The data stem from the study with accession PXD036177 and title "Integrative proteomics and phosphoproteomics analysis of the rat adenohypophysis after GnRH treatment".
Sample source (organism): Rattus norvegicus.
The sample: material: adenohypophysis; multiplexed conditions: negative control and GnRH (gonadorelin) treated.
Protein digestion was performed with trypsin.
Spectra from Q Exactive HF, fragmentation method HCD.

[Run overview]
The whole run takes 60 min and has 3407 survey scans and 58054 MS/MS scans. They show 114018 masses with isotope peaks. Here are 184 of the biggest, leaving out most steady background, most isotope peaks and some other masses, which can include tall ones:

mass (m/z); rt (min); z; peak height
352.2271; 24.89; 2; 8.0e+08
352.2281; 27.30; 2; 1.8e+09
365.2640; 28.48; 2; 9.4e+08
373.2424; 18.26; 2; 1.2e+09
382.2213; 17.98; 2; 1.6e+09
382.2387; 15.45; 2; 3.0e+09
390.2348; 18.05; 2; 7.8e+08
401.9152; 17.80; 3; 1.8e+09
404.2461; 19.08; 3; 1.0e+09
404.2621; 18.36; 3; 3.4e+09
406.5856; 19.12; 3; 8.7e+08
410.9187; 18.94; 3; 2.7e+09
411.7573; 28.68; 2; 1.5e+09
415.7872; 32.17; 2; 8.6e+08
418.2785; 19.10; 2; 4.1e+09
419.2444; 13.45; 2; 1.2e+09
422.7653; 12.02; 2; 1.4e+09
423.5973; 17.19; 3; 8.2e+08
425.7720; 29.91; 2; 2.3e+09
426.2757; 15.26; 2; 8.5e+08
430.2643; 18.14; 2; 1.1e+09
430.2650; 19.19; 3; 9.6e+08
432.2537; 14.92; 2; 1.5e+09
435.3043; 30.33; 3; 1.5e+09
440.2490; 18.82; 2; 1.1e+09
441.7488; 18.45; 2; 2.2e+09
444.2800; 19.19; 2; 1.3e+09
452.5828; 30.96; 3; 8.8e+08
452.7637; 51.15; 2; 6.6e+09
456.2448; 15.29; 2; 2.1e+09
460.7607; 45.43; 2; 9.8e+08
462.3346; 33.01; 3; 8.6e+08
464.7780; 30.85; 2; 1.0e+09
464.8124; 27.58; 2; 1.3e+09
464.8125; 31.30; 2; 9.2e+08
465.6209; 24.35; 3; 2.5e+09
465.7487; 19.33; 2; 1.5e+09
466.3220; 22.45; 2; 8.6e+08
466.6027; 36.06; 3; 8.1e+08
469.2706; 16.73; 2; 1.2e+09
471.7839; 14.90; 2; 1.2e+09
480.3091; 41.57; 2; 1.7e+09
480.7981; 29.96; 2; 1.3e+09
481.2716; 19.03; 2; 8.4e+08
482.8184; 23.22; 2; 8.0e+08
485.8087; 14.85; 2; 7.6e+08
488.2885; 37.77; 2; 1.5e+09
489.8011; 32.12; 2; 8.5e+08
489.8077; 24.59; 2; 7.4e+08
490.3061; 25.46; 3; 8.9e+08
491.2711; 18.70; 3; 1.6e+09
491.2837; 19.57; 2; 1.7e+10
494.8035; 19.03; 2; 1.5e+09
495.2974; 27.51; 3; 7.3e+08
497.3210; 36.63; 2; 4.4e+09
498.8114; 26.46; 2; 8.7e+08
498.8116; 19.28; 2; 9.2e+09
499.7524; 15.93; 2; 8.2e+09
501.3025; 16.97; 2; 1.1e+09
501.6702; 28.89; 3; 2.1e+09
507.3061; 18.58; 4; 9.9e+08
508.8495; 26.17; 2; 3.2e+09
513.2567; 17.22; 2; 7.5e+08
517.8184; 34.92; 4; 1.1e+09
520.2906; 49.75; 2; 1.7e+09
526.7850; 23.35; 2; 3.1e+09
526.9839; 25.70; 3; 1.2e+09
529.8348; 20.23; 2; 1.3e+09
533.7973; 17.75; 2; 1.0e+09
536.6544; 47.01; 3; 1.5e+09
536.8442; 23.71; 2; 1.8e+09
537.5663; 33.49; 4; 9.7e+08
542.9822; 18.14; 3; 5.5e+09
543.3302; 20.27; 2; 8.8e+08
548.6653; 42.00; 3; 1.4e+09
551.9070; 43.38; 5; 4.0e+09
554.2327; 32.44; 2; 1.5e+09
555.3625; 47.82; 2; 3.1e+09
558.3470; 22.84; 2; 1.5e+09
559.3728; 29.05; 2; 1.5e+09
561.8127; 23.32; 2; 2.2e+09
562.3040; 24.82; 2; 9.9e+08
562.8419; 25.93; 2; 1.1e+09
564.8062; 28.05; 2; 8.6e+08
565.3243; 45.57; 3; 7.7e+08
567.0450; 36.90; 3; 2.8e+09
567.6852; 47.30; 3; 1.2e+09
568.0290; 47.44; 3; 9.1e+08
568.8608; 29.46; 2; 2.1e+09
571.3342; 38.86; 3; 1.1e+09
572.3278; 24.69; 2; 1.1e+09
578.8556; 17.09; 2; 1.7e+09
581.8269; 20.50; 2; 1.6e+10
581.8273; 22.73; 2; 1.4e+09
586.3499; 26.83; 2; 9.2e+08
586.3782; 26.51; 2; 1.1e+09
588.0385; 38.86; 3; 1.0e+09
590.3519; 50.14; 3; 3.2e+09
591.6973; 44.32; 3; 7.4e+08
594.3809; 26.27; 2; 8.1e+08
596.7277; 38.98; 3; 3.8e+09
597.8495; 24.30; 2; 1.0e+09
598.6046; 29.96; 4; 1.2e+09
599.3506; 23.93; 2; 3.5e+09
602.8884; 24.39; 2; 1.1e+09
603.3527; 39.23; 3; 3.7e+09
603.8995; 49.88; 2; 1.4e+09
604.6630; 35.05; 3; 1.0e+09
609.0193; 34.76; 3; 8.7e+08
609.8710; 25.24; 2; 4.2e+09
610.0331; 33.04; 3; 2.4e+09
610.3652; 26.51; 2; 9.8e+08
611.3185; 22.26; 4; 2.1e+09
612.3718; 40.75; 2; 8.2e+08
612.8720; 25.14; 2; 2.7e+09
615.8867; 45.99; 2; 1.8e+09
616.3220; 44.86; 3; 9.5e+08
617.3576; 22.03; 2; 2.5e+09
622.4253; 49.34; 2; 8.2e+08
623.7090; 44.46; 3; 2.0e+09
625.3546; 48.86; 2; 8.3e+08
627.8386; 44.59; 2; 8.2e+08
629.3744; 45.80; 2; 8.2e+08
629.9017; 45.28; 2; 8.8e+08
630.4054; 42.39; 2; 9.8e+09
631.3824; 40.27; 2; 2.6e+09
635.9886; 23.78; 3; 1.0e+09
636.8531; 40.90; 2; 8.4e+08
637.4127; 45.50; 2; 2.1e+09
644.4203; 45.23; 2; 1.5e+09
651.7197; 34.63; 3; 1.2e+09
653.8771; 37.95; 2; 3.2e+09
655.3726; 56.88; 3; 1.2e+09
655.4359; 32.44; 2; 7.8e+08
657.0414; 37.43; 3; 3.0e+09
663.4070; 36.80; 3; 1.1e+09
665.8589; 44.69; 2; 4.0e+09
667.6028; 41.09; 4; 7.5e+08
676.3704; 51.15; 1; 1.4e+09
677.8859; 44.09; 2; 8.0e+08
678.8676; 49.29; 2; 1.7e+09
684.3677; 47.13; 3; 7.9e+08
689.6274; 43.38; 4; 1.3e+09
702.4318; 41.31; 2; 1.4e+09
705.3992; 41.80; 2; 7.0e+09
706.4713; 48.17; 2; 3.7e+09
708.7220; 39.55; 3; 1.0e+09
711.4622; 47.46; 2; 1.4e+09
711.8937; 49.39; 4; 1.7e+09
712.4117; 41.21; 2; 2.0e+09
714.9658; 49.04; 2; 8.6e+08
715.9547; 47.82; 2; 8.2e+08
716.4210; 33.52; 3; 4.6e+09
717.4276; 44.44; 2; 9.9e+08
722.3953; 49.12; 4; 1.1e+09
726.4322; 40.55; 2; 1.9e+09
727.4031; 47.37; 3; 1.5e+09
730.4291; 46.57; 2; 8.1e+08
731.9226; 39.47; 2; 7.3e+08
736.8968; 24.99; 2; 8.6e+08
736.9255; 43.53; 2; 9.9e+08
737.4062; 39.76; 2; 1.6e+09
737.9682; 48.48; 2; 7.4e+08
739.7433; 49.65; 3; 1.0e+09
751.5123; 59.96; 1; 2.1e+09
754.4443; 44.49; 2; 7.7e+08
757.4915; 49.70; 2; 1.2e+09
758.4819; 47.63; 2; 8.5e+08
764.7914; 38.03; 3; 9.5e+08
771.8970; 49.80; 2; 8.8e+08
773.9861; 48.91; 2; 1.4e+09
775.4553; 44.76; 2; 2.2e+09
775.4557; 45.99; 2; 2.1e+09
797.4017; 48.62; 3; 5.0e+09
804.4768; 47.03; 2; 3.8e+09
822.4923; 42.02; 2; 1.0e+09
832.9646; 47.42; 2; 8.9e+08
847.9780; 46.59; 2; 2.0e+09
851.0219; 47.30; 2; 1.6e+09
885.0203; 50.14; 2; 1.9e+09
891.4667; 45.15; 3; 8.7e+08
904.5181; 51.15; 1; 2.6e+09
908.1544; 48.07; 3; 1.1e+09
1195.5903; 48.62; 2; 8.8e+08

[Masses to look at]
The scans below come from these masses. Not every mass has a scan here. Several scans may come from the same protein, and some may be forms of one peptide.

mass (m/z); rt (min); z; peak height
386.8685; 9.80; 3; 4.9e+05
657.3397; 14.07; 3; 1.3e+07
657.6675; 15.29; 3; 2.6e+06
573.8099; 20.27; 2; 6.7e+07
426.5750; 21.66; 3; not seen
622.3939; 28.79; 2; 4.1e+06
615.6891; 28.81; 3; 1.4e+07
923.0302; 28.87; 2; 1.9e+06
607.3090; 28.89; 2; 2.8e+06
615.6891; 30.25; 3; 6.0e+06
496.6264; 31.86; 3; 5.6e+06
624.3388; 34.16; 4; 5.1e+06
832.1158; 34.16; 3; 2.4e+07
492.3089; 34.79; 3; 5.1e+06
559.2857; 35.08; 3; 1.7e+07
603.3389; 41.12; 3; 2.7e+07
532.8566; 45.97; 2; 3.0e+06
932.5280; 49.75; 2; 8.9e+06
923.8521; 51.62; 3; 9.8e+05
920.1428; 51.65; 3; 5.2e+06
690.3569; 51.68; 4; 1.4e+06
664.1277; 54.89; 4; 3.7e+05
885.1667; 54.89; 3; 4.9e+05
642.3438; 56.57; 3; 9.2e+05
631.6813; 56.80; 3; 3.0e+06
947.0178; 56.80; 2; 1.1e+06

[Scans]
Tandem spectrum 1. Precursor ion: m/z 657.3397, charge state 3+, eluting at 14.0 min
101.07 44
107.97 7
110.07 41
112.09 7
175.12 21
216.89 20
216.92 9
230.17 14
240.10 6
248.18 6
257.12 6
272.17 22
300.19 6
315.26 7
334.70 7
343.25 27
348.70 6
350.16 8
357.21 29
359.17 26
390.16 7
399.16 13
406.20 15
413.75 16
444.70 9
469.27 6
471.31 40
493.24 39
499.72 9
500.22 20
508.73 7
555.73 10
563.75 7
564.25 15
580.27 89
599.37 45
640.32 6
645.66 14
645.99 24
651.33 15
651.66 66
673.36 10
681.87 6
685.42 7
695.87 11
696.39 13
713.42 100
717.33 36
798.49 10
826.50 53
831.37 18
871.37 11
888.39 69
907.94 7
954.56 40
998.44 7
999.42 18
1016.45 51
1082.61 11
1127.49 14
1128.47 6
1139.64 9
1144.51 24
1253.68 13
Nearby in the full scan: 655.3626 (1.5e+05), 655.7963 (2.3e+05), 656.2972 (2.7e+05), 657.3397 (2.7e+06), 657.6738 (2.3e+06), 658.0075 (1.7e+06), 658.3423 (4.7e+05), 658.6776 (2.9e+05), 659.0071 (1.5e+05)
ID: (tmt)-LQQNLQQGNHSSGSSR, near certain
Protein: Myb-binding protein 1A (Mybbp1a, O35821)
Peak identities: 175.12 -> y1, 406.20 -> y4, 493.24 -> y5, 580.27 -> y6, 717.33 -> y7, 359.17 -> y7^2, 831.37 -> y8, 888.39 -> y9, 444.70 -> y9^2, 1016.45 -> y10, 508.73 -> y10^2, 1144.51 -> y11, 343.25 -> b1, 471.31 -> b2, 599.37 -> b3, 713.42 -> b4, 826.50 -> b5, 954.56 -> b6, 1082.61 -> b7, 1139.64 -> b8, 1253.68 -> b9, 695.87 -> b10^2, 350.16 -> y7-H2O^2, 871.37 -> y9-NH3, 998.44 -> y10-H2O, 999.42 -> y10-NH3, 499.72 -> y10-H2O^2, 500.22 -> y10-NH3^2, 1127.49 -> y11-NH3, 563.75 -> y11-H2O^2, 564.25 -> y11-NH3^2, 696.39 -> b4-NH3, 315.26 -> a1, 685.42 -> a4, 651.33 -> precursor-H2O^3, 651.66 -> precursor-NH3^3, 257.12 -> int(QQ), 101.07 -> imm. Q, 110.07 -> imm. H, 112.09 -> imm. R-NH3, 230.17 -> whole tag

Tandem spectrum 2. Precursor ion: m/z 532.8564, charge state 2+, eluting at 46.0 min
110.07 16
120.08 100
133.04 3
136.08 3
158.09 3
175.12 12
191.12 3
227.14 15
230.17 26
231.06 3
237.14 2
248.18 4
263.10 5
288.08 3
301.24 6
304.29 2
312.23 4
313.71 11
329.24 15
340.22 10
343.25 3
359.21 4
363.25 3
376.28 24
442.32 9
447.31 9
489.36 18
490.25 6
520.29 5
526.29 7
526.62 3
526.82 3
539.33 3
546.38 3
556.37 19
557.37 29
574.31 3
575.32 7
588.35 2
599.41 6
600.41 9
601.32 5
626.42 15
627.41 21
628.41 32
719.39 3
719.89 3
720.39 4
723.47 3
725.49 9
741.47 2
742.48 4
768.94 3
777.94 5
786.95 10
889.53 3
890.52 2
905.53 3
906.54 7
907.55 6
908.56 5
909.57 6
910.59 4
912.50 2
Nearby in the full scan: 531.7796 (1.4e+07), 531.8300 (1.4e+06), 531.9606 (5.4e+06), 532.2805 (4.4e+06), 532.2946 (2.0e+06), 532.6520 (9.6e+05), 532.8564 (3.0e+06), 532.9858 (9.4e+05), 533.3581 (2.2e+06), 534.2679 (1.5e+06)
ID: (ac)-ALIVHLK(tmt), likely
Protein: Otoferlin (Otof, Q9ERC5), if the peptide is right
Peak identities: 376.28 -> y1, 489.36 -> y2, 626.42 -> y3, 725.49 -> y4, 363.25 -> y4^2, 227.14 -> b2, 340.22 -> b3, 312.23 -> a3, 110.07 -> imm. H, 230.17 -> whole tag

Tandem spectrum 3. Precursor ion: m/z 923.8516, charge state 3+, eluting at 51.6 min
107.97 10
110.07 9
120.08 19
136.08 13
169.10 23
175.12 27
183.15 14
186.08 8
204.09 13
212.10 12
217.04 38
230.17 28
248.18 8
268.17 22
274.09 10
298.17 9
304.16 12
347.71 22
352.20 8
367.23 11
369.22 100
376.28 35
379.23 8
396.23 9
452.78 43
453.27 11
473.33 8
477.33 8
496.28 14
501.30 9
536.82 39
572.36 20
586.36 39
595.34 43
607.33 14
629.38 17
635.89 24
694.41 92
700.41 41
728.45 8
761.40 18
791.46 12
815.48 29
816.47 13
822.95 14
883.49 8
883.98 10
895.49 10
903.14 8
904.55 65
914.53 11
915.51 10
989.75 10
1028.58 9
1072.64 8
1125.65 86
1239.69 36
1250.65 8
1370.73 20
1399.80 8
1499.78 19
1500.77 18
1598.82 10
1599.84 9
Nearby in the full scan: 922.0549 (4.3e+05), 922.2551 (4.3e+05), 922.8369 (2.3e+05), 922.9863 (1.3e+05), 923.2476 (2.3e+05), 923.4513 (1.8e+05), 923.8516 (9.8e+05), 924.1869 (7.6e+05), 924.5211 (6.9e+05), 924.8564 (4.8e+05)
ID: (tmt)-DLHVPIPAVVEMNPNVSVFIPPR, near certain
Protein: Igh-6 protein (Igh-6, Q569B3)
Peak identities: 175.12 -> y1, 369.22 -> y3, 629.38 -> y5, 728.45 -> y6, 815.48 -> y7, 1028.58 -> y9, 1125.65 -> y10, 1239.69 -> y11, 1370.73 -> y12, 1499.78 -> y13, 595.34 -> b3, 298.17 -> b3^2, 694.41 -> b4, 347.71 -> b4^2, 791.46 -> b5, 396.23 -> b5^2, 904.55 -> b6, 452.78 -> b6^2, 501.30 -> b7^2, 1072.64 -> b8, 536.82 -> b8^2, 586.36 -> b9^2, 635.89 -> b10^2, 700.41 -> b11^2, 822.95 -> b13^2, 352.20 -> y3-NH3, 169.10 -> int(PA), 212.10 -> int(NP), 268.17 -> int(PAV), 367.23 -> int(PAVV), 379.23 -> int(PIPA), 496.28 -> int(PAVVE), 110.07 -> imm. H, 120.08 -> imm. F, 230.17 -> whole tag

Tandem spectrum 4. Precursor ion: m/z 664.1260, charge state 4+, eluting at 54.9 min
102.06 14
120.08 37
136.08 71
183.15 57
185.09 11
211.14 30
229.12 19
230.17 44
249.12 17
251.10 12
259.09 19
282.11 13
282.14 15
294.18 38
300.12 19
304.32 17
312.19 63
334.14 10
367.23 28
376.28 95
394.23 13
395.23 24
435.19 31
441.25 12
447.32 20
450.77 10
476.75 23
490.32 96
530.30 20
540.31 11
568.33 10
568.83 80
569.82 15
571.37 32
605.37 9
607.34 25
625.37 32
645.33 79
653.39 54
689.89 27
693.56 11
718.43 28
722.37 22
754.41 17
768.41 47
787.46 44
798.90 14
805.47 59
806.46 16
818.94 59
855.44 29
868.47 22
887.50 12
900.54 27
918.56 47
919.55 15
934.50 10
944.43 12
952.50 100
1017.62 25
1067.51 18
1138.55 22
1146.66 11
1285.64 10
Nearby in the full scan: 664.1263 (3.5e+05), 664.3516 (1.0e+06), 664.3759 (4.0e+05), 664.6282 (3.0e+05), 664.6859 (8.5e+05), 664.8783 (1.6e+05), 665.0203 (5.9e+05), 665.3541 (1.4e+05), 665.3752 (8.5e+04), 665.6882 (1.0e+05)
ID: (tmt)-DLLFSIVEEELGK(tmt)DC(cam)AK(tmt), near certain
Protein: Otoferlin (Otof, Q9ERC5)
Peak identities: 376.28 -> y1, 447.32 -> y2, 607.34 -> y3, 722.37 -> y4, 540.31 -> y5^2, 568.83 -> y6^2, 625.37 -> y7^2, 689.89 -> y8^2, 754.41 -> y9^2, 818.94 -> y10^2, 868.47 -> y11^2, 571.37 -> b3, 718.43 -> b4, 805.47 -> b5, 918.56 -> b6, 1017.62 -> b7, 1146.66 -> b8, 787.46 -> b5-H2O, 900.54 -> b6-H2O, 102.06 -> imm. E, 120.08 -> imm. F, 230.17 -> whole tag

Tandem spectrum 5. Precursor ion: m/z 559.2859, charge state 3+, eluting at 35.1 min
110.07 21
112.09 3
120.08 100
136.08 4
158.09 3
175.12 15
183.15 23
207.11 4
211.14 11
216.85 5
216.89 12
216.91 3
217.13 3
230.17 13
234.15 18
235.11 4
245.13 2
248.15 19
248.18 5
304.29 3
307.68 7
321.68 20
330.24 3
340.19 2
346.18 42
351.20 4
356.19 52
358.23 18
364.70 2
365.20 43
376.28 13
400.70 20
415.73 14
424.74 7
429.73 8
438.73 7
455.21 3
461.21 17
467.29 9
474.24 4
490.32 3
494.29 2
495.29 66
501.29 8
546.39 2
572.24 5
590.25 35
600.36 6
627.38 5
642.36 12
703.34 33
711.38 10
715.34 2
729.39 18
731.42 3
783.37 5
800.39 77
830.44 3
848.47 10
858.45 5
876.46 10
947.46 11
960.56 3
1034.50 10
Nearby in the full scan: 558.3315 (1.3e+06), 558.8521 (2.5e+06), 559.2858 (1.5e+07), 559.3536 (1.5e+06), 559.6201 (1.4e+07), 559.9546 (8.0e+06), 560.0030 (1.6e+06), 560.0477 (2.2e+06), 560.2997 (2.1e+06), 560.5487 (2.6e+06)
ID: (tmt)-QHFSFPLEDGNR, near certain
Protein: Myb-binding protein 1A (Mybbp1a, O35821)
Peak identities: 175.12 -> y1, 346.18 -> y3, 461.21 -> y4, 590.25 -> y5, 703.34 -> y6, 800.39 -> y7, 400.70 -> y7^2, 947.46 -> y8, 474.24 -> y8^2, 1034.50 -> y9, 358.23 -> b1, 495.29 -> b2, 248.15 -> b2^2, 642.36 -> b3, 321.68 -> b3^2, 729.39 -> b4, 365.20 -> b4^2, 876.46 -> b5, 438.73 -> b5^2, 158.09 -> y1-NH3, 572.24 -> y5-H2O, 783.37 -> y7-NH3, 711.38 -> b4-H2O, 356.19 -> b4-H2O^2, 858.45 -> b5-H2O, 429.73 -> b5-H2O^2, 330.24 -> a1, 467.29 -> a2, 848.47 -> a5, 183.15 -> int(PL-CO), 207.11 -> int(FS-CO), 211.14 -> int(PL), 217.13 -> int(FP-CO), 235.11 -> int(FS), 245.13 -> int(FP), 340.19 -> int(PLE), 455.21 -> int(PLED), 110.07 -> imm. H, 112.09 -> imm. R-NH3, 120.08 -> imm. F, 230.17 -> whole tag

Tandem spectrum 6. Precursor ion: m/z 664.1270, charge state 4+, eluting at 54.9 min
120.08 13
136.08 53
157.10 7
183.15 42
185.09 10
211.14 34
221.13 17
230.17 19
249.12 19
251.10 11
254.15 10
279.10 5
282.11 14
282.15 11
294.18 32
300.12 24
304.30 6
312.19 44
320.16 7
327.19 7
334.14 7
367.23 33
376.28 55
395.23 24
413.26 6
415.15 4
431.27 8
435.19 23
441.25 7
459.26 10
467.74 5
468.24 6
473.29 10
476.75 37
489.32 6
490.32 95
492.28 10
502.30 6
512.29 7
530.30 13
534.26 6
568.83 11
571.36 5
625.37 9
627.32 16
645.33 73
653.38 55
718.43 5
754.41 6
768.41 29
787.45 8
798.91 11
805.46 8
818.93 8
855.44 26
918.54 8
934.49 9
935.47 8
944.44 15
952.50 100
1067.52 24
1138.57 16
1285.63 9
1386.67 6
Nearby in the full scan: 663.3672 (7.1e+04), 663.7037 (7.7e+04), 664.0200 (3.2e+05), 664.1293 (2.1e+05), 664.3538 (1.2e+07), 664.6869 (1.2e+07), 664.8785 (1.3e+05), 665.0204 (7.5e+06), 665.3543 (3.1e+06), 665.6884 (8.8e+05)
The same precursor as scan 4 and at about the same time. Recurring here: that scan's b4, b5, b6, y1, y6^2, y7^2, y9^2 and y10^2.
ID: (tmt)-DLLFSIVEEELGK(tmt)DC(cam)AK(tmt), very likely
Protein: Otoferlin (Otof, Q9ERC5)
Peak identities: 376.28 -> y1, 568.83 -> y6^2, 625.37 -> y7^2, 754.41 -> y9^2, 818.93 -> y10^2, 571.36 -> b3, 718.43 -> b4, 805.46 -> b5, 918.54 -> b6, 787.45 -> b5-H2O, 120.08 -> imm. F, 230.17 -> whole tag

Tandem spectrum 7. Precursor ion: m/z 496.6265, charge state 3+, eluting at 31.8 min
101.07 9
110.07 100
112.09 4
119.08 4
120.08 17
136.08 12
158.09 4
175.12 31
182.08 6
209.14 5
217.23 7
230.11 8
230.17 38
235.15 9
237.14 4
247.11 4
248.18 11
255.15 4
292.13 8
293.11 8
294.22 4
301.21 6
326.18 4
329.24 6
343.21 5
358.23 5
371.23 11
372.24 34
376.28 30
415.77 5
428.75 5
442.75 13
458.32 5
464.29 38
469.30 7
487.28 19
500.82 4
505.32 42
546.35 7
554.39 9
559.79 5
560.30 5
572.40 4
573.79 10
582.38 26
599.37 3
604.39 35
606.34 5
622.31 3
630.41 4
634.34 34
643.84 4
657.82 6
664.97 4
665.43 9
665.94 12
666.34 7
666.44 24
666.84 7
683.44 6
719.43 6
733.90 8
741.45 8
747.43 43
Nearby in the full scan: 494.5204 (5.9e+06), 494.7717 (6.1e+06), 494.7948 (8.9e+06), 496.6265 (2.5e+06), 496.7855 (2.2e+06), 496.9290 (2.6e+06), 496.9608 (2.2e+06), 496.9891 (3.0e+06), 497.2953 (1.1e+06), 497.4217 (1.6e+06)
ID: (tmt)-QEFLHVEK(tmt), near certain
Protein: ArfGAP with dual PH domains 1 (Adap1, A0A8I5ZRW6)
Peak identities: 376.28 -> y1, 505.32 -> y2, 604.39 -> y3, 741.45 -> y4, 371.23 -> y4^2, 358.23 -> b1, 634.34 -> b3, 747.43 -> b4, 442.75 -> b5^2, 606.34 -> a3, 719.43 -> a4, 209.14 -> int(HV-CO), 237.14 -> int(HV), 101.07 -> imm. Q, 110.07 -> imm. H, 120.08 -> imm. F, 230.17 -> whole tag

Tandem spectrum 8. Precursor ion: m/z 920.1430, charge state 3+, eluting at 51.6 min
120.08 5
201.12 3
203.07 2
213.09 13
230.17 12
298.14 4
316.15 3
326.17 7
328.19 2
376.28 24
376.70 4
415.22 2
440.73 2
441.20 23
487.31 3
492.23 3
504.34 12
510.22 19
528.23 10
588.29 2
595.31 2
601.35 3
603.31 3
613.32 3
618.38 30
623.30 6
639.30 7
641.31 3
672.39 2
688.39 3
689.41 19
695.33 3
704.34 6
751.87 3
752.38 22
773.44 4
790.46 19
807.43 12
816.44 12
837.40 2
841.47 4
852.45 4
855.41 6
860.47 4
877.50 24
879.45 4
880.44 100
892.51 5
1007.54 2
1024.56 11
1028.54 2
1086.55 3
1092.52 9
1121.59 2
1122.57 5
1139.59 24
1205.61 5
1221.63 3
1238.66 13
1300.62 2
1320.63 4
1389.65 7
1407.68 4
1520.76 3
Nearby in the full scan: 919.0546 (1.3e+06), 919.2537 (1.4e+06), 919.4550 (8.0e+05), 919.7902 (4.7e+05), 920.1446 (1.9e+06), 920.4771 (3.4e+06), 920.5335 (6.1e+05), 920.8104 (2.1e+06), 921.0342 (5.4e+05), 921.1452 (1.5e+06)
ID: (tmt)-DM(ox)FLQPDLDSLVDFSTANQK(tmt), near certain
Protein: Myb-binding protein 1A (Mybbp1a, O35821)
Peak identities: 376.28 -> y1, 504.34 -> y2, 618.38 -> y3, 689.41 -> y4, 790.46 -> y5, 877.50 -> y6, 1024.56 -> y7, 1139.59 -> y8, 1238.66 -> y9, 492.23 -> b2, 639.30 -> b3, 752.38 -> b4, 880.44 -> b5, 1092.52 -> b7, 1205.61 -> b8, 1320.63 -> b9, 1520.76 -> b11, 487.31 -> y2-NH3, 601.35 -> y3-NH3, 672.39 -> y4-NH3, 773.44 -> y5-NH3, 860.47 -> y6-NH3, 1007.54 -> y7-NH3, 1121.59 -> y8-H2O, 1122.57 -> y8-NH3, 1221.63 -> y9-NH3, 688.39 -> b4-CH4SO, 816.44 -> b5-CH4SO, 1389.65 -> b10-H2O, 852.45 -> a5, 201.12 -> int(SL), 203.07 -> int(DS), 213.09 -> int(PD), 298.14 -> int(LDS-H2O), 316.15 -> int(LDS), 326.17 -> int(PDL), 328.19 -> int(LVD), 415.22 -> int(DSLV), 441.20 -> int(PDLD), 528.23 -> int(PDLDS), 120.08 -> imm. F, 230.17 -> whole tag

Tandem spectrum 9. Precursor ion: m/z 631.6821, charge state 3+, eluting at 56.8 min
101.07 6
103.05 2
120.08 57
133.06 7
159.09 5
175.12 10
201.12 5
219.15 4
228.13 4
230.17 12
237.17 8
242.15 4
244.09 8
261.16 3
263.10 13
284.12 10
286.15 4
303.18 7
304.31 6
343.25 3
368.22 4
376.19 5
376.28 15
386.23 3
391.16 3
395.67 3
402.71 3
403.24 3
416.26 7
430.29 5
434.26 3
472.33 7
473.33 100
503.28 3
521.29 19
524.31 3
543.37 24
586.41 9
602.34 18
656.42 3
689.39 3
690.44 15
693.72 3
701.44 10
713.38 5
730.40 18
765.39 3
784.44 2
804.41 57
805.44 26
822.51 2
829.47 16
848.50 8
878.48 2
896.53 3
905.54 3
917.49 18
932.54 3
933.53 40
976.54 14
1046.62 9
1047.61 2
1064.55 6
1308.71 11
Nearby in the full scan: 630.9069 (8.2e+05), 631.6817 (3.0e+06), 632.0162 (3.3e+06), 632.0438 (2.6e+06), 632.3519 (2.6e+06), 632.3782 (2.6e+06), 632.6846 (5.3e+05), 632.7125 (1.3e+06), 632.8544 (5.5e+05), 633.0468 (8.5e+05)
ID: (tmt)-GFSPADIFVQWLQR, near certain
Protein: Igh-6 protein (Igh-6, Q569B3)
Peak identities: 175.12 -> y1, 303.18 -> y2, 416.26 -> y3, 602.34 -> y4, 730.40 -> y5, 829.47 -> y6, 976.54 -> y7, 434.26 -> b2, 521.29 -> b3, 689.39 -> b5, 804.41 -> b6, 917.49 -> b7, 1064.55 -> b8, 286.15 -> y2-NH3, 713.38 -> y5-NH3, 503.28 -> b3-H2O, 284.12 -> int(PAD), 376.19 -> int(DIF), 101.07 -> imm. Q, 120.08 -> imm. F, 159.09 -> imm. W, 230.17 -> whole tag

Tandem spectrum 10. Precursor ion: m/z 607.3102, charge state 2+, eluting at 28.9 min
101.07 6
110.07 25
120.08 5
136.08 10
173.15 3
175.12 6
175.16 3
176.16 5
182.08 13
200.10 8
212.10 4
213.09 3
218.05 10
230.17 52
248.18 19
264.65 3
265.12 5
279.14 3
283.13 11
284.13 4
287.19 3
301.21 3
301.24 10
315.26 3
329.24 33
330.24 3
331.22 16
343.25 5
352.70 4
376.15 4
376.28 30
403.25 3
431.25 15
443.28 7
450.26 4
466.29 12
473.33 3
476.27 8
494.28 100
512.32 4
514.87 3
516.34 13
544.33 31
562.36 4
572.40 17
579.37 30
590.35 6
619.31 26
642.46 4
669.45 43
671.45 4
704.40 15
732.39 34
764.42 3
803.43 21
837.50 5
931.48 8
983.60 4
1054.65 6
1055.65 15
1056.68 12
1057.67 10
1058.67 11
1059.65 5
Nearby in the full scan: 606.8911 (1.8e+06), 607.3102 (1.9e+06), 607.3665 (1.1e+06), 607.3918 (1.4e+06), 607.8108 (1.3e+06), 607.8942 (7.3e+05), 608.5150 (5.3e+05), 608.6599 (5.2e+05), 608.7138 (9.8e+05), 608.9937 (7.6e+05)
ID: (tmt)-ATC(cam)GIAQTY, near certain
Protein: Otoferlin (Otof, Q9ERC5)
Peak identities: 182.08 -> y1, 283.13 -> y2, 301.21 -> b1, 619.31 -> b4, 732.39 -> b5, 803.43 -> b6, 931.48 -> b7, 265.12 -> y2-H2O, 704.40 -> a5, 101.07 -> imm. Q, 136.08 -> imm. Y, 230.17 -> whole tag

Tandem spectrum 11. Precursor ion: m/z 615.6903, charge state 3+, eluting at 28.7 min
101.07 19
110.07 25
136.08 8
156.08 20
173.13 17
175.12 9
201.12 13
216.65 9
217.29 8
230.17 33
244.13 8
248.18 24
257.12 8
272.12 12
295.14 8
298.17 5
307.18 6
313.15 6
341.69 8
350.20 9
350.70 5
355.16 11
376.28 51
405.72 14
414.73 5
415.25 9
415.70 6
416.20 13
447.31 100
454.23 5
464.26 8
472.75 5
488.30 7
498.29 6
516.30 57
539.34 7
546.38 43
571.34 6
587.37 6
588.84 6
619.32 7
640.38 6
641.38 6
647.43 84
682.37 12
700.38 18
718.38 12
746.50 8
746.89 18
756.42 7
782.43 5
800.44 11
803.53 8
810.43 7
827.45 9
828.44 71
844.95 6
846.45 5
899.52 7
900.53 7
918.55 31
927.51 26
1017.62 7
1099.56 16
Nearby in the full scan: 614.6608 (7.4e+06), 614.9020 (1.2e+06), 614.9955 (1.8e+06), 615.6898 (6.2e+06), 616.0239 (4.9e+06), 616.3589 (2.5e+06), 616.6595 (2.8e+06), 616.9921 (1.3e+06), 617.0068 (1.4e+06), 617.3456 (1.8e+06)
ID: (tmt)-ANTPSQVN(deam)GVTVAK(tmt), near certain
Protein: Myb-binding protein 1A (Mybbp1a, O35821)
Peak identities: 376.28 -> y1, 447.31 -> y2, 546.38 -> y3, 647.43 -> y4, 746.50 -> y5, 918.55 -> y7, 1017.62 -> y8, 415.25 -> b2, 516.30 -> b3, 700.38 -> b5, 828.44 -> b6, 927.51 -> b7, 1099.56 -> b9, 498.29 -> b3-H2O, 682.37 -> b5-H2O, 810.43 -> b6-H2O, 488.30 -> a3, 800.44 -> a6, 899.52 -> a7, 173.13 -> int(VT-CO), 201.12 -> int(VT), 272.12 -> int(VN(deam)G), 295.14 -> int(NTP-H2O), 313.15 -> int(NTP), 101.07 -> imm. Q, 230.17 -> whole tag, 900.53 -> a7 13C

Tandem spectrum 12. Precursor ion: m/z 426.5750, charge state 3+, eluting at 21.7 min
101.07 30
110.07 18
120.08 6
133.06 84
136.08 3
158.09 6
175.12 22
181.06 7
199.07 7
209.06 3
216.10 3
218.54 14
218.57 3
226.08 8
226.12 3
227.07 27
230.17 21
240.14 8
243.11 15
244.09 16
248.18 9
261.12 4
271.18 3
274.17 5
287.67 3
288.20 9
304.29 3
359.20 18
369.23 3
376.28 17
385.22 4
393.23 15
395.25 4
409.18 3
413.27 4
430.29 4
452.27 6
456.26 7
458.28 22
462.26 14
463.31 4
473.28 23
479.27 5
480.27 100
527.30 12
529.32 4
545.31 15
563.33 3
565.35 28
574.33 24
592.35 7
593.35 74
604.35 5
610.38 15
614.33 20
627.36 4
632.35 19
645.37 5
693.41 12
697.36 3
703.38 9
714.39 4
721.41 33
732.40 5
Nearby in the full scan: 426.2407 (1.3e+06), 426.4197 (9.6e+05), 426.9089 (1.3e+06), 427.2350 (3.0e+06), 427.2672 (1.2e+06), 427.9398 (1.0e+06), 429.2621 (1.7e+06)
ID: (tmt)-EVSSATNALR at M+1, near certain
Protein: U1 small nuclear ribonucleoprotein A (Snrpa, A0A9K3Y6T2)
Peak identities: 175.12 -> y1, 288.20 -> y2, 473.28 -> y4, 574.33 -> y5, 287.67 -> y5^2, 645.37 -> y6, 732.40 -> y7, 458.28 -> b2, 545.31 -> b3, 632.35 -> b4, 703.38 -> b5, 158.09 -> y1-NH3, 271.18 -> y2-NH3, 456.26 -> y4-NH3, 627.36 -> y6-H2O, 714.39 -> y7-H2O, 527.30 -> b3-H2O, 614.33 -> b4-H2O, 430.29 -> a2, 604.35 -> a4, 230.17 -> whole tag

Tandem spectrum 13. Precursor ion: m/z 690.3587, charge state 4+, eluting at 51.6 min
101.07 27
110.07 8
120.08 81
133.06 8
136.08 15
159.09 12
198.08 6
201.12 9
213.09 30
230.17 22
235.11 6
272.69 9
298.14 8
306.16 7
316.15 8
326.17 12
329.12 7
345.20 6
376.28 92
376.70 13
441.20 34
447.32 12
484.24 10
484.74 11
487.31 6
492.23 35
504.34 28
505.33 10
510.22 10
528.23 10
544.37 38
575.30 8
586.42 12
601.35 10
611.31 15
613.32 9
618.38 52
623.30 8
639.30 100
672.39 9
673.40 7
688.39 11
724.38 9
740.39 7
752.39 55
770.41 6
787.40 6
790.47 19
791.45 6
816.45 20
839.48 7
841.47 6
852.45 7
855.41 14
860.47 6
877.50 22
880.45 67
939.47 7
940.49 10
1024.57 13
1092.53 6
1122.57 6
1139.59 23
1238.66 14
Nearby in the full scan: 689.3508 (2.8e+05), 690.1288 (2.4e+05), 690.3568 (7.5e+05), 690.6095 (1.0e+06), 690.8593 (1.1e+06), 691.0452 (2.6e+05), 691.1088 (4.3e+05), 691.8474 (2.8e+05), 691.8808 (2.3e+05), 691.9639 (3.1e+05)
Same neutral mass as scan 8, at another charge and at about the same time. Recurring here: scan 8's y1, y2, y3, y5, y6, y7, y8 and y9.
ID: (tmt)-DM(ox)FLQPDLDSLVDFSTANQK(tmt), near certain
Protein: Myb-binding protein 1A (Mybbp1a, O35821)
Peak identities: 376.28 -> y1, 504.34 -> y2, 618.38 -> y3, 790.47 -> y5, 877.50 -> y6, 1024.57 -> y7, 1139.59 -> y8, 1238.66 -> y9, 345.20 -> b1, 492.23 -> b2, 639.30 -> b3, 752.39 -> b4, 880.45 -> b5, 1092.53 -> b7, 487.31 -> y2-NH3, 601.35 -> y3-NH3, 672.39 -> y4-NH3, 860.47 -> y6-NH3, 1122.57 -> y8-NH3, 575.30 -> b3-CH4SO, 688.39 -> b4-CH4SO, 816.45 -> b5-CH4SO, 611.31 -> a3, 852.45 -> a5, 201.12 -> int(SL), 213.09 -> int(PD), 235.11 -> int(FS), 298.14 -> int(LDS-H2O), 316.15 -> int(LDS), 326.17 -> int(PDL), 441.20 -> int(PDLD), 528.23 -> int(PDLDS), 101.07 -> imm. Q, 120.08 -> imm. F, 230.17 -> whole tag

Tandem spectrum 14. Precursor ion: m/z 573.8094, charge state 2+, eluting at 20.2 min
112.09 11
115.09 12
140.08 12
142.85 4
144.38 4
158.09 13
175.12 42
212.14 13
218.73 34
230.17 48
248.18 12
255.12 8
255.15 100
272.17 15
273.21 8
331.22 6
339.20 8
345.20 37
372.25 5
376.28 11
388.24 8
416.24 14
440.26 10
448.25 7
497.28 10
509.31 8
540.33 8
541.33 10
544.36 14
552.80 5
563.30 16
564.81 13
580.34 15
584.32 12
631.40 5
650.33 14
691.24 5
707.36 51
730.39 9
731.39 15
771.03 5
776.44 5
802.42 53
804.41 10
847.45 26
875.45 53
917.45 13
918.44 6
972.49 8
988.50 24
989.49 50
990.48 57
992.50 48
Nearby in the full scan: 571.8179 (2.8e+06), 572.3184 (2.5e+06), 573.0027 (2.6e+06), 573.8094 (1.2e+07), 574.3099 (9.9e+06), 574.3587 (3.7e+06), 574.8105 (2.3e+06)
ID: (tmt)-DAFSGPAPR, near certain
Protein: Igh-6 protein (Igh-6, Q569B3)
Peak identities: 175.12 -> y1, 272.17 -> y2, 440.26 -> y4, 497.28 -> y5, 584.32 -> y6, 731.39 -> y7, 802.42 -> y8, 345.20 -> b1, 416.24 -> b2, 563.30 -> b3, 650.33 -> b4, 707.36 -> b5, 804.41 -> b6, 875.45 -> b7, 972.49 -> b8, 158.09 -> y1-NH3, 255.15 -> y2-NH3, 388.24 -> a2, 564.81 -> precursor-H2O^2, 112.09 -> imm. R-NH3, 230.17 -> whole tag

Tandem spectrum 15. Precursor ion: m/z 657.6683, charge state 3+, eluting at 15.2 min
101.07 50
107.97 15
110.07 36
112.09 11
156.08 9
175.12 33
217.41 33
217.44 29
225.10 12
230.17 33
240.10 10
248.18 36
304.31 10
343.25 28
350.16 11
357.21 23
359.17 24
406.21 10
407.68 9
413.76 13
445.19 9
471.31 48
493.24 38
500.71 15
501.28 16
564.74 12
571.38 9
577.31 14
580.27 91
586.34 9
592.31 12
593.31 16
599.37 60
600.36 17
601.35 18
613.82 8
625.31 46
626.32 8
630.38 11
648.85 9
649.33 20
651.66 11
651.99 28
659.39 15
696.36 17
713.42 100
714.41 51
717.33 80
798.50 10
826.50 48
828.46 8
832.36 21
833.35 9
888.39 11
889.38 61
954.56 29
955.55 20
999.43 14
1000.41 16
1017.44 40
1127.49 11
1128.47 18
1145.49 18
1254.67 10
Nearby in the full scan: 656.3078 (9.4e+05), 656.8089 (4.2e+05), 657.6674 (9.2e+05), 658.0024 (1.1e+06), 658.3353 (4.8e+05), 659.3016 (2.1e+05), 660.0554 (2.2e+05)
Relative to scan 1, the neutral mass is about 0.99 Da heavier. The peaks in common include that scan's b5, b6, y1, y4, y5, y6, y7 and y7^2. Shifted by that mass, divided by the ion's charge: that scan's b9 to 1254.67, b10^2 to 696.36, y8 to 832.36, y9 to 889.38, y9^2 to 445.19.
ID: (tmt)-LQQNLQQGN(deam)HSSGSSR, near certain
Protein: Myb-binding protein 1A (Mybbp1a, O35821)
Peak identities: 175.12 -> y1, 406.21 -> y4, 493.24 -> y5, 580.27 -> y6, 717.33 -> y7, 359.17 -> y7^2, 832.36 -> y8, 889.38 -> y9, 445.19 -> y9^2, 1017.44 -> y10, 1145.49 -> y11, 343.25 -> b1, 471.31 -> b2, 599.37 -> b3, 713.42 -> b4, 826.50 -> b5, 954.56 -> b6, 1254.67 -> b9, 696.36 -> b10^2, 350.16 -> y7-H2O^2, 407.68 -> y8-H2O^2, 999.43 -> y10-H2O, 1000.41 -> y10-NH3, 500.71 -> y10-NH3^2, 1127.49 -> y11-H2O, 1128.47 -> y11-NH3, 564.74 -> y11-NH3^2, 571.38 -> a3, 798.50 -> a5, 651.66 -> precursor-H2O^3, 651.99 -> precursor-NH3^3, 225.10 -> int(HS), 101.07 -> imm. Q, 110.07 -> imm. H, 112.09 -> imm. R-NH3, 230.17 -> whole tag

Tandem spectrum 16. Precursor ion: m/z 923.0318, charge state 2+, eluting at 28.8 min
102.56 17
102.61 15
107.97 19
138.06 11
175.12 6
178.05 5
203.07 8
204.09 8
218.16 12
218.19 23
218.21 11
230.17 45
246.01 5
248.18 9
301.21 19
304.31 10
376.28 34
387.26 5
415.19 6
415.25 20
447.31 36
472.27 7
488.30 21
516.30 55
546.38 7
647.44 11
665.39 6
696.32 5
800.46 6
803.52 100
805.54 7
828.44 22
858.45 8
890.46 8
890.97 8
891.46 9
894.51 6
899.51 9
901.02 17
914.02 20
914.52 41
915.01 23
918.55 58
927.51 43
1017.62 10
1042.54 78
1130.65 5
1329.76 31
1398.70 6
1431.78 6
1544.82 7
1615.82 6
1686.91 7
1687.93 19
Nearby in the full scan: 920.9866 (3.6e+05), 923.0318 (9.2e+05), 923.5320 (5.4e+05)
Same neutral mass as scan 11, at another charge and at about the same time. Shared peaks include scan 11's b6, b7, y1, y2, y3, y4, y7 and y8.
ID: (tmt)-ANTPSQVN(deam)GVTVAK(tmt), near certain
Protein: Myb-binding protein 1A (Mybbp1a, O35821)
Peak identities: 376.28 -> y1, 447.31 -> y2, 546.38 -> y3, 647.44 -> y4, 803.52 -> y6, 918.55 -> y7, 1017.62 -> y8, 1329.76 -> y11, 665.39 -> y11^2, 301.21 -> b1, 415.25 -> b2, 516.30 -> b3, 828.44 -> b6, 927.51 -> b7, 1042.54 -> b8, 387.26 -> a2, 488.30 -> a3, 899.51 -> a7, 914.02 -> precursor-H2O^2, 914.52 -> precursor-NH3^2, 230.17 -> whole tag

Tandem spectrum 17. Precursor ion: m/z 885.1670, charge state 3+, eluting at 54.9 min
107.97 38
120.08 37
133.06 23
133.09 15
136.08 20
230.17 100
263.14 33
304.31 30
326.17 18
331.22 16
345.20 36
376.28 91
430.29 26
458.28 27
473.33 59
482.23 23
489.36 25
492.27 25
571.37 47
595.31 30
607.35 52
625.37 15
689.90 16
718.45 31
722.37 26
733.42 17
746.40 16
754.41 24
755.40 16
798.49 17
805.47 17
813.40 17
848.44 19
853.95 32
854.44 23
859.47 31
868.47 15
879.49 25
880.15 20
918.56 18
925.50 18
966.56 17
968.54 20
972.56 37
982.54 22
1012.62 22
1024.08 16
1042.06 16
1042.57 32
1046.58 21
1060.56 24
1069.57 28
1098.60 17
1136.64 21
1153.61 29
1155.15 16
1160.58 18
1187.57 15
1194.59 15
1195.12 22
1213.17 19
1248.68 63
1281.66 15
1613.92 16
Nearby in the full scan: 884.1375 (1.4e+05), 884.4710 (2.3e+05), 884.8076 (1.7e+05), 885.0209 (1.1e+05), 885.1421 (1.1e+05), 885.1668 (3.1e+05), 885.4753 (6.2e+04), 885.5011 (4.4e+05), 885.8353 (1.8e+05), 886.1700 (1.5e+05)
The same neutral mass as scan 6, in a different charge state and at about the same time. Recurring here: scan 6's b3, b5, b6, y1, y7^2 and y9^2.
ID: (tmt)-DLLFSIVEEELGK(tmt)DC(cam)AK(tmt), near certain
Protein: Otoferlin (Otof, Q9ERC5)
Peak identities: 376.28 -> y1, 607.35 -> y3, 722.37 -> y4, 1136.64 -> y6, 625.37 -> y7^2, 689.90 -> y8^2, 754.41 -> y9^2, 868.47 -> y11^2, 968.54 -> y13^2, 1042.06 -> y14^2, 1098.60 -> y15^2, 1155.15 -> y16^2, 345.20 -> b1, 458.28 -> b2, 571.37 -> b3, 805.47 -> b5, 918.56 -> b6, 966.56 -> b13^2, 1024.08 -> b14^2, 859.47 -> y11-H2O^2, 430.29 -> a2, 879.49 -> precursor-NH3^3, 120.08 -> imm. F, 230.17 -> whole tag

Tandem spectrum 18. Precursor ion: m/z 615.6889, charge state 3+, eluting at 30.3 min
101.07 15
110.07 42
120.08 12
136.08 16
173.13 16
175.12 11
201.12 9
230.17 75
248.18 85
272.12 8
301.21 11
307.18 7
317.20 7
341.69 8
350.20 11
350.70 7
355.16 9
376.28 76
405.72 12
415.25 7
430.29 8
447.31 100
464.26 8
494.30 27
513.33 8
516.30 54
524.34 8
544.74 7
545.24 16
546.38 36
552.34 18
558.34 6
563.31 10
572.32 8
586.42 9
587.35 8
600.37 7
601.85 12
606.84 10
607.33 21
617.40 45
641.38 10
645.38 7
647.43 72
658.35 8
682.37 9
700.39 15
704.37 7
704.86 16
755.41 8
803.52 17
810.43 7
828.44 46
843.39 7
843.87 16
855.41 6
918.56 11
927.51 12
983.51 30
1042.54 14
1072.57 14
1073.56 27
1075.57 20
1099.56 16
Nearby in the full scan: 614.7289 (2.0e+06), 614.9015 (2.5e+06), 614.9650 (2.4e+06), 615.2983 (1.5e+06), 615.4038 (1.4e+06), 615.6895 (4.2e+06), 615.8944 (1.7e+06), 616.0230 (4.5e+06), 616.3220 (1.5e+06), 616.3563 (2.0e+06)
The same neutral mass as scan 16, in a different charge state, but 2 min later. Recurring here: that scan's b7, b8, y1, y2, y3, y4, y6 and y7.
ID: (tmt)-ANTPSQVN(deam)GVTVAK(tmt), near certain
Protein: Myb-binding protein 1A (Mybbp1a, O35821)
Peak identities: 376.28 -> y1, 447.31 -> y2, 546.38 -> y3, 647.43 -> y4, 803.52 -> y6, 918.56 -> y7, 301.21 -> b1, 415.25 -> b2, 516.30 -> b3, 700.39 -> b5, 828.44 -> b6, 927.51 -> b7, 1042.54 -> b8, 1099.56 -> b9, 430.29 -> y2-NH3, 682.37 -> b5-H2O, 810.43 -> b6-H2O, 173.13 -> int(VT-CO), 201.12 -> int(VT), 272.12 -> int(VN(deam)G), 101.07 -> imm. Q, 230.17 -> whole tag

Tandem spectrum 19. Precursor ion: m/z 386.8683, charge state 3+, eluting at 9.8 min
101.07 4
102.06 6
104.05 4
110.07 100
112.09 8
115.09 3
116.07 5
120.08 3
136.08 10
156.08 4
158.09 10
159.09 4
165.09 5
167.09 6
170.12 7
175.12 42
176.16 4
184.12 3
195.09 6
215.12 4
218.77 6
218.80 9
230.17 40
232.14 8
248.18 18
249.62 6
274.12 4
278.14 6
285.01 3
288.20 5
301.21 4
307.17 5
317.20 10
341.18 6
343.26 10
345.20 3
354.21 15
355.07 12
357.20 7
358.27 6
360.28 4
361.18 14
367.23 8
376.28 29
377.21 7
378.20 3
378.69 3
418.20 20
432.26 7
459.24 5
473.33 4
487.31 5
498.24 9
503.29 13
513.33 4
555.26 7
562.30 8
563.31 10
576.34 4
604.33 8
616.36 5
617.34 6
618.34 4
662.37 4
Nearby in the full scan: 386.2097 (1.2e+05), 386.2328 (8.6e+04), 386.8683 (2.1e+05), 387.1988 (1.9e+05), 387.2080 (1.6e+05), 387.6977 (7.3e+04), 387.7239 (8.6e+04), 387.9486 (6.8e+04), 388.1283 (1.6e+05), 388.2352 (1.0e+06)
ID: (tmt)-LC(cam)THGEGR, near certain
Protein: EF-hand domain containing 1 (Efhc1, A0ABK0LLR5)
Peak identities: 175.12 -> y1, 232.14 -> y2, 361.18 -> y3, 418.20 -> y4, 555.26 -> y5, 278.14 -> y5^2, 343.26 -> b1, 503.29 -> b2, 604.33 -> b3, 158.09 -> y1-NH3, 215.12 -> y2-NH3, 576.34 -> a3, 102.06 -> imm. E, 110.07 -> imm. H, 112.09 -> imm. R-NH3, 230.17 -> whole tag

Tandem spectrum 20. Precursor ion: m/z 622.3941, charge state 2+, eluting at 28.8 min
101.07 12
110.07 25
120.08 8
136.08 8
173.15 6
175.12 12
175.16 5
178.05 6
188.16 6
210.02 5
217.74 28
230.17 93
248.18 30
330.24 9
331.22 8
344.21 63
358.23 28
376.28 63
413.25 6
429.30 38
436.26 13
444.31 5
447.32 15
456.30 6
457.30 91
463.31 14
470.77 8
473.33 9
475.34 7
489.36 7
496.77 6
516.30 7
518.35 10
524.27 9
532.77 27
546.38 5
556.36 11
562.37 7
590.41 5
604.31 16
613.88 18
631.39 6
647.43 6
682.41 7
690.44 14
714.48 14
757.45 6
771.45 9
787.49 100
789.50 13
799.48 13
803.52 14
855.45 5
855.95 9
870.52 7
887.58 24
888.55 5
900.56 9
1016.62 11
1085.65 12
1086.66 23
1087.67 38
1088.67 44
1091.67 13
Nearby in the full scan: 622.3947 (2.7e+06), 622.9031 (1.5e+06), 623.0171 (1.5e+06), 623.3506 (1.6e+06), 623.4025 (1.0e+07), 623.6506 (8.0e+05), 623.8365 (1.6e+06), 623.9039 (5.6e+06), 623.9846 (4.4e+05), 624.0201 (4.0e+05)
ID: (tmt)-NIPQVSK(tmt), near certain
Protein: ArfGAP with dual PH domains 1 (Adap1, A0A8I5ZRW6)
Peak identities: 376.28 -> y1, 463.31 -> y2, 562.37 -> y3, 690.44 -> y4, 787.49 -> y5, 344.21 -> b1, 457.30 -> b2, 682.41 -> b4, 429.30 -> a2, 613.88 -> precursor-NH3^2, 101.07 -> imm. Q, 230.17 -> whole tag

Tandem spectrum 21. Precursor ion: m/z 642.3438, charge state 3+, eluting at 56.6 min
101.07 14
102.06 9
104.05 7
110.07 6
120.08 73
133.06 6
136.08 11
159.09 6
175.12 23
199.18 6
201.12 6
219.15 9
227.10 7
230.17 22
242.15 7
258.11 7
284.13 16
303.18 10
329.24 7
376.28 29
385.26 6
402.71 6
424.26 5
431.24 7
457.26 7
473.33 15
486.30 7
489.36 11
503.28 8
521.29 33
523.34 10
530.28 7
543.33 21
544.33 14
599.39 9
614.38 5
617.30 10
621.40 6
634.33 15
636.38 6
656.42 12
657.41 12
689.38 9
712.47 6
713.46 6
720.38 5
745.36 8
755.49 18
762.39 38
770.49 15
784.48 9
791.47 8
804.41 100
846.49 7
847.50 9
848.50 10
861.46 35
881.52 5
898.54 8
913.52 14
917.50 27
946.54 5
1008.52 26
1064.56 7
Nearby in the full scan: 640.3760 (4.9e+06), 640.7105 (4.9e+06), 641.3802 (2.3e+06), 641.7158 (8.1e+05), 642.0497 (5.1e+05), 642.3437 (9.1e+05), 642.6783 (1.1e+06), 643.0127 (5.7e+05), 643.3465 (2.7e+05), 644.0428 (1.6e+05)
Compared with scan 9, this peptide measures about 31.99 Da heavier. Recurring here: that scan's b3, b5, b6, b7, b8, y1 and y2. Shifted by that mass: scan 9's y4 to 634.33, y5 to 762.39, y6 to 861.46, y7 to 1008.52.
ID: (tmt)-GFSPADIFVQW(diox)LQR, very likely
Protein: Igh-6 protein (Igh-6, Q569B3)
Peak identities: 175.12 -> y1, 303.18 -> y2, 634.33 -> y4, 762.39 -> y5, 861.46 -> y6, 431.24 -> y6^2, 1008.52 -> y7, 521.29 -> b3, 689.38 -> b5, 804.41 -> b6, 917.50 -> b7, 1064.56 -> b8, 617.30 -> y4-NH3, 745.36 -> y5-NH3, 503.28 -> b3-H2O, 242.15 -> int(LQ), 284.13 -> int(PAD), 101.07 -> imm. Q, 120.08 -> imm. F, 159.09 -> imm. W, 230.17 -> whole tag

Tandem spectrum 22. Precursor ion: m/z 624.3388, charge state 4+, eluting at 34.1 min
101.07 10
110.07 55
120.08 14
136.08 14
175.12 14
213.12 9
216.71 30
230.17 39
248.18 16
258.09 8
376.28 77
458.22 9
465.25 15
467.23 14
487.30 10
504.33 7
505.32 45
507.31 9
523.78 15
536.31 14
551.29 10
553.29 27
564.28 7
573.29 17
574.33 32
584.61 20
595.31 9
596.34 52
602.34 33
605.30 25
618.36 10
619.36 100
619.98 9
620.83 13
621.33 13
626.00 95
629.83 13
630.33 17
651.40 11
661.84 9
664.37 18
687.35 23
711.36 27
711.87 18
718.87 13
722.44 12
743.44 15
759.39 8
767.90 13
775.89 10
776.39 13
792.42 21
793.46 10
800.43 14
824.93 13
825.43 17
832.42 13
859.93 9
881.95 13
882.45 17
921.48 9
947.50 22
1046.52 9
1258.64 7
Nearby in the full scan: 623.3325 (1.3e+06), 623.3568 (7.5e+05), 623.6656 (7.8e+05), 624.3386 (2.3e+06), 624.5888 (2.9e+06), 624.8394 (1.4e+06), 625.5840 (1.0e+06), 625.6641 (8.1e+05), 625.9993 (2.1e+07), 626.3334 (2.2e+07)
ID: (ac)-AVPETRPNHTIYINNLNEK(tmt), near certain
Protein: U1 small nuclear ribonucleoprotein A (Snrpa, A0A9K3Y6T2)
Peak identities: 376.28 -> y1, 505.32 -> y2, 619.36 -> y3, 213.12 -> b2, 573.29 -> b10^2, 629.83 -> b11^2, 711.36 -> b12^2, 767.90 -> b13^2, 824.93 -> b14^2, 881.95 -> b15^2, 626.00 -> b16^3, 487.30 -> y2-H2O, 602.34 -> y3-NH3, 776.39 -> b7-NH3, 564.28 -> b10-H2O^2, 620.83 -> b11-H2O^2, 759.39 -> b13-NH3^2, 110.07 -> imm. H, 136.08 -> imm. Y, 230.17 -> whole tag, 621.33 -> b11-H2O^2 13C, 630.33 -> b11^2 13C, 825.43 -> b14^2 13C, 882.45 -> b15^2 13C

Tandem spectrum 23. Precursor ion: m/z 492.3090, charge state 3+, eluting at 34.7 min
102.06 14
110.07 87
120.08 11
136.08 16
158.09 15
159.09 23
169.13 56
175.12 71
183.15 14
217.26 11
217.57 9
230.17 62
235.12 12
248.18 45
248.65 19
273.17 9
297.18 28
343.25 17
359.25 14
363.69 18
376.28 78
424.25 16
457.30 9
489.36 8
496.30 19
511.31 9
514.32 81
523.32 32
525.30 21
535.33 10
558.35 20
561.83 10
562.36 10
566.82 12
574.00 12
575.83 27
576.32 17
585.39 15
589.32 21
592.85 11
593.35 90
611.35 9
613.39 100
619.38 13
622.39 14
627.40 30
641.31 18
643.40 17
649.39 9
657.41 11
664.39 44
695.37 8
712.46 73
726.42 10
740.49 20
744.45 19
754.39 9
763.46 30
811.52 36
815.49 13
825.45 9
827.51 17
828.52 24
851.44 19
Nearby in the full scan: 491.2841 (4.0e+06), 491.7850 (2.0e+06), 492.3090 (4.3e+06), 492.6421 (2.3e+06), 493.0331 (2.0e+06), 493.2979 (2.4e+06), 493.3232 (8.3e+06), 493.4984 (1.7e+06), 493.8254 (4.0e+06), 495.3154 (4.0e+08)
ID: (tmt)-NLGVVVAPHALR, near certain
Protein: Large ribosomal subunit protein bL9m (Mrpl9, Q641X9)
Peak identities: 175.12 -> y1, 496.30 -> y4, 248.65 -> y4^2, 593.35 -> y5, 297.18 -> y5^2, 664.39 -> y6, 763.46 -> y7, 457.30 -> b2, 514.32 -> b3, 613.39 -> b4, 712.46 -> b5, 811.52 -> b6, 158.09 -> y1-NH3, 576.32 -> y5-NH3, 585.39 -> a4, 235.12 -> int(PH), 110.07 -> imm. H, 230.17 -> whole tag

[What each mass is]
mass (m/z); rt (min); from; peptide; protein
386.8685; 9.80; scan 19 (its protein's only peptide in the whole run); (tmt)-LC(cam)THGEGR; Efhc1 (rests on one peptide)
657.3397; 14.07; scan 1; (tmt)-LQQNLQQGNHSSGSSR; Mybbp1a
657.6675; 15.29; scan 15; (tmt)-LQQNLQQGN(deam)HSSGSSR; Mybbp1a
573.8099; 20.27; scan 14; (tmt)-DAFSGPAPR; Igh-6
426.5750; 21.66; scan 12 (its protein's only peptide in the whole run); (tmt)-EVSSATNALR at M+1; Snrpa (rests on one peptide)
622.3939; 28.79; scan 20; (tmt)-NIPQVSK(tmt); Adap1
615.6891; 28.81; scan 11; (tmt)-ANTPSQVN(deam)GVTVAK(tmt); Mybbp1a
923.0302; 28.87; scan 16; (tmt)-ANTPSQVN(deam)GVTVAK(tmt); Mybbp1a
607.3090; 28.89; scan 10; (tmt)-ATC(cam)GIAQTY; Otof
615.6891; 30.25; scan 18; (tmt)-ANTPSQVN(deam)GVTVAK(tmt); Mybbp1a
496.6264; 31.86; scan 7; (tmt)-QEFLHVEK(tmt); Adap1
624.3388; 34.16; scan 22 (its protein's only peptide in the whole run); (ac)-AVPETRPNHTIYINNLNEK(tmt); Snrpa (rests on one peptide)
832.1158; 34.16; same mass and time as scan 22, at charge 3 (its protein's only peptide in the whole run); (ac)-AVPETRPNHTIYINNLNEK(tmt); Snrpa (rests on one peptide)
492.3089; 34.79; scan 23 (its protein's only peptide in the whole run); (tmt)-NLGVVVAPHALR; Mrpl9 (rests on one peptide)
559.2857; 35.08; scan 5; (tmt)-QHFSFPLEDGNR; Mybbp1a
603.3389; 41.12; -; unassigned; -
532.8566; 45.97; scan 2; (ac)-ALIVHLK(tmt) (uncertain); Otof, if the peptide is right
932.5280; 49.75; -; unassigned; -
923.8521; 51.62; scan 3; (tmt)-DLHVPIPAVVEMNPNVSVFIPPR; Igh-6
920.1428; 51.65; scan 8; (tmt)-DM(ox)FLQPDLDSLVDFSTANQK(tmt); Mybbp1a
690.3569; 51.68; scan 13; (tmt)-DM(ox)FLQPDLDSLVDFSTANQK(tmt); Mybbp1a
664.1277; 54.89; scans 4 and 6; (tmt)-DLLFSIVEEELGK(tmt)DC(cam)AK(tmt); Otof
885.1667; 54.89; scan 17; (tmt)-DLLFSIVEEELGK(tmt)DC(cam)AK(tmt); Otof
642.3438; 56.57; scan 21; (tmt)-GFSPADIFVQW(diox)LQR; Igh-6
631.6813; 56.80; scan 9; (tmt)-GFSPADIFVQWLQR; Igh-6
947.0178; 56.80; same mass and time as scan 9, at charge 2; (tmt)-GFSPADIFVQWLQR; Igh-6

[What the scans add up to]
- Scans 1, 5, 8, 11, 13, 15, 16 and 18: 4 peptides of Myb-binding protein 1A (Mybbp1a, O35821). These scans cover residues 410-429, 497-508, 1118-1133 and 1232-1245 of its 1344 residues.
- Scans 3, 9, 14 and 21: 3 peptides of Igh-6 protein (Igh-6, Q569B3). These scans cover residues 240-271 and 498-511 of its 617 residues.
- Scans 4, 6, 10 and 17: 2 peptides of Otoferlin (Otof, Q9ERC5). These scans cover residues 884-900 and 1586-1594 of its 1993 residues. Scan 2 may belong here too.
- Scans 7 and 20: 2 peptides of ArfGAP with dual PH domains 1 (Adap1, A0A8I5ZRW6). These scans cover residues 100-106 and 166-173 of its 424 residues.
- Scans 12 and 22: 2 peptides of U1 small nuclear ribonucleoprotein A (Snrpa, A0A9K3Y6T2). These scans cover residues 2-20 and 61-70 of its 281 residues.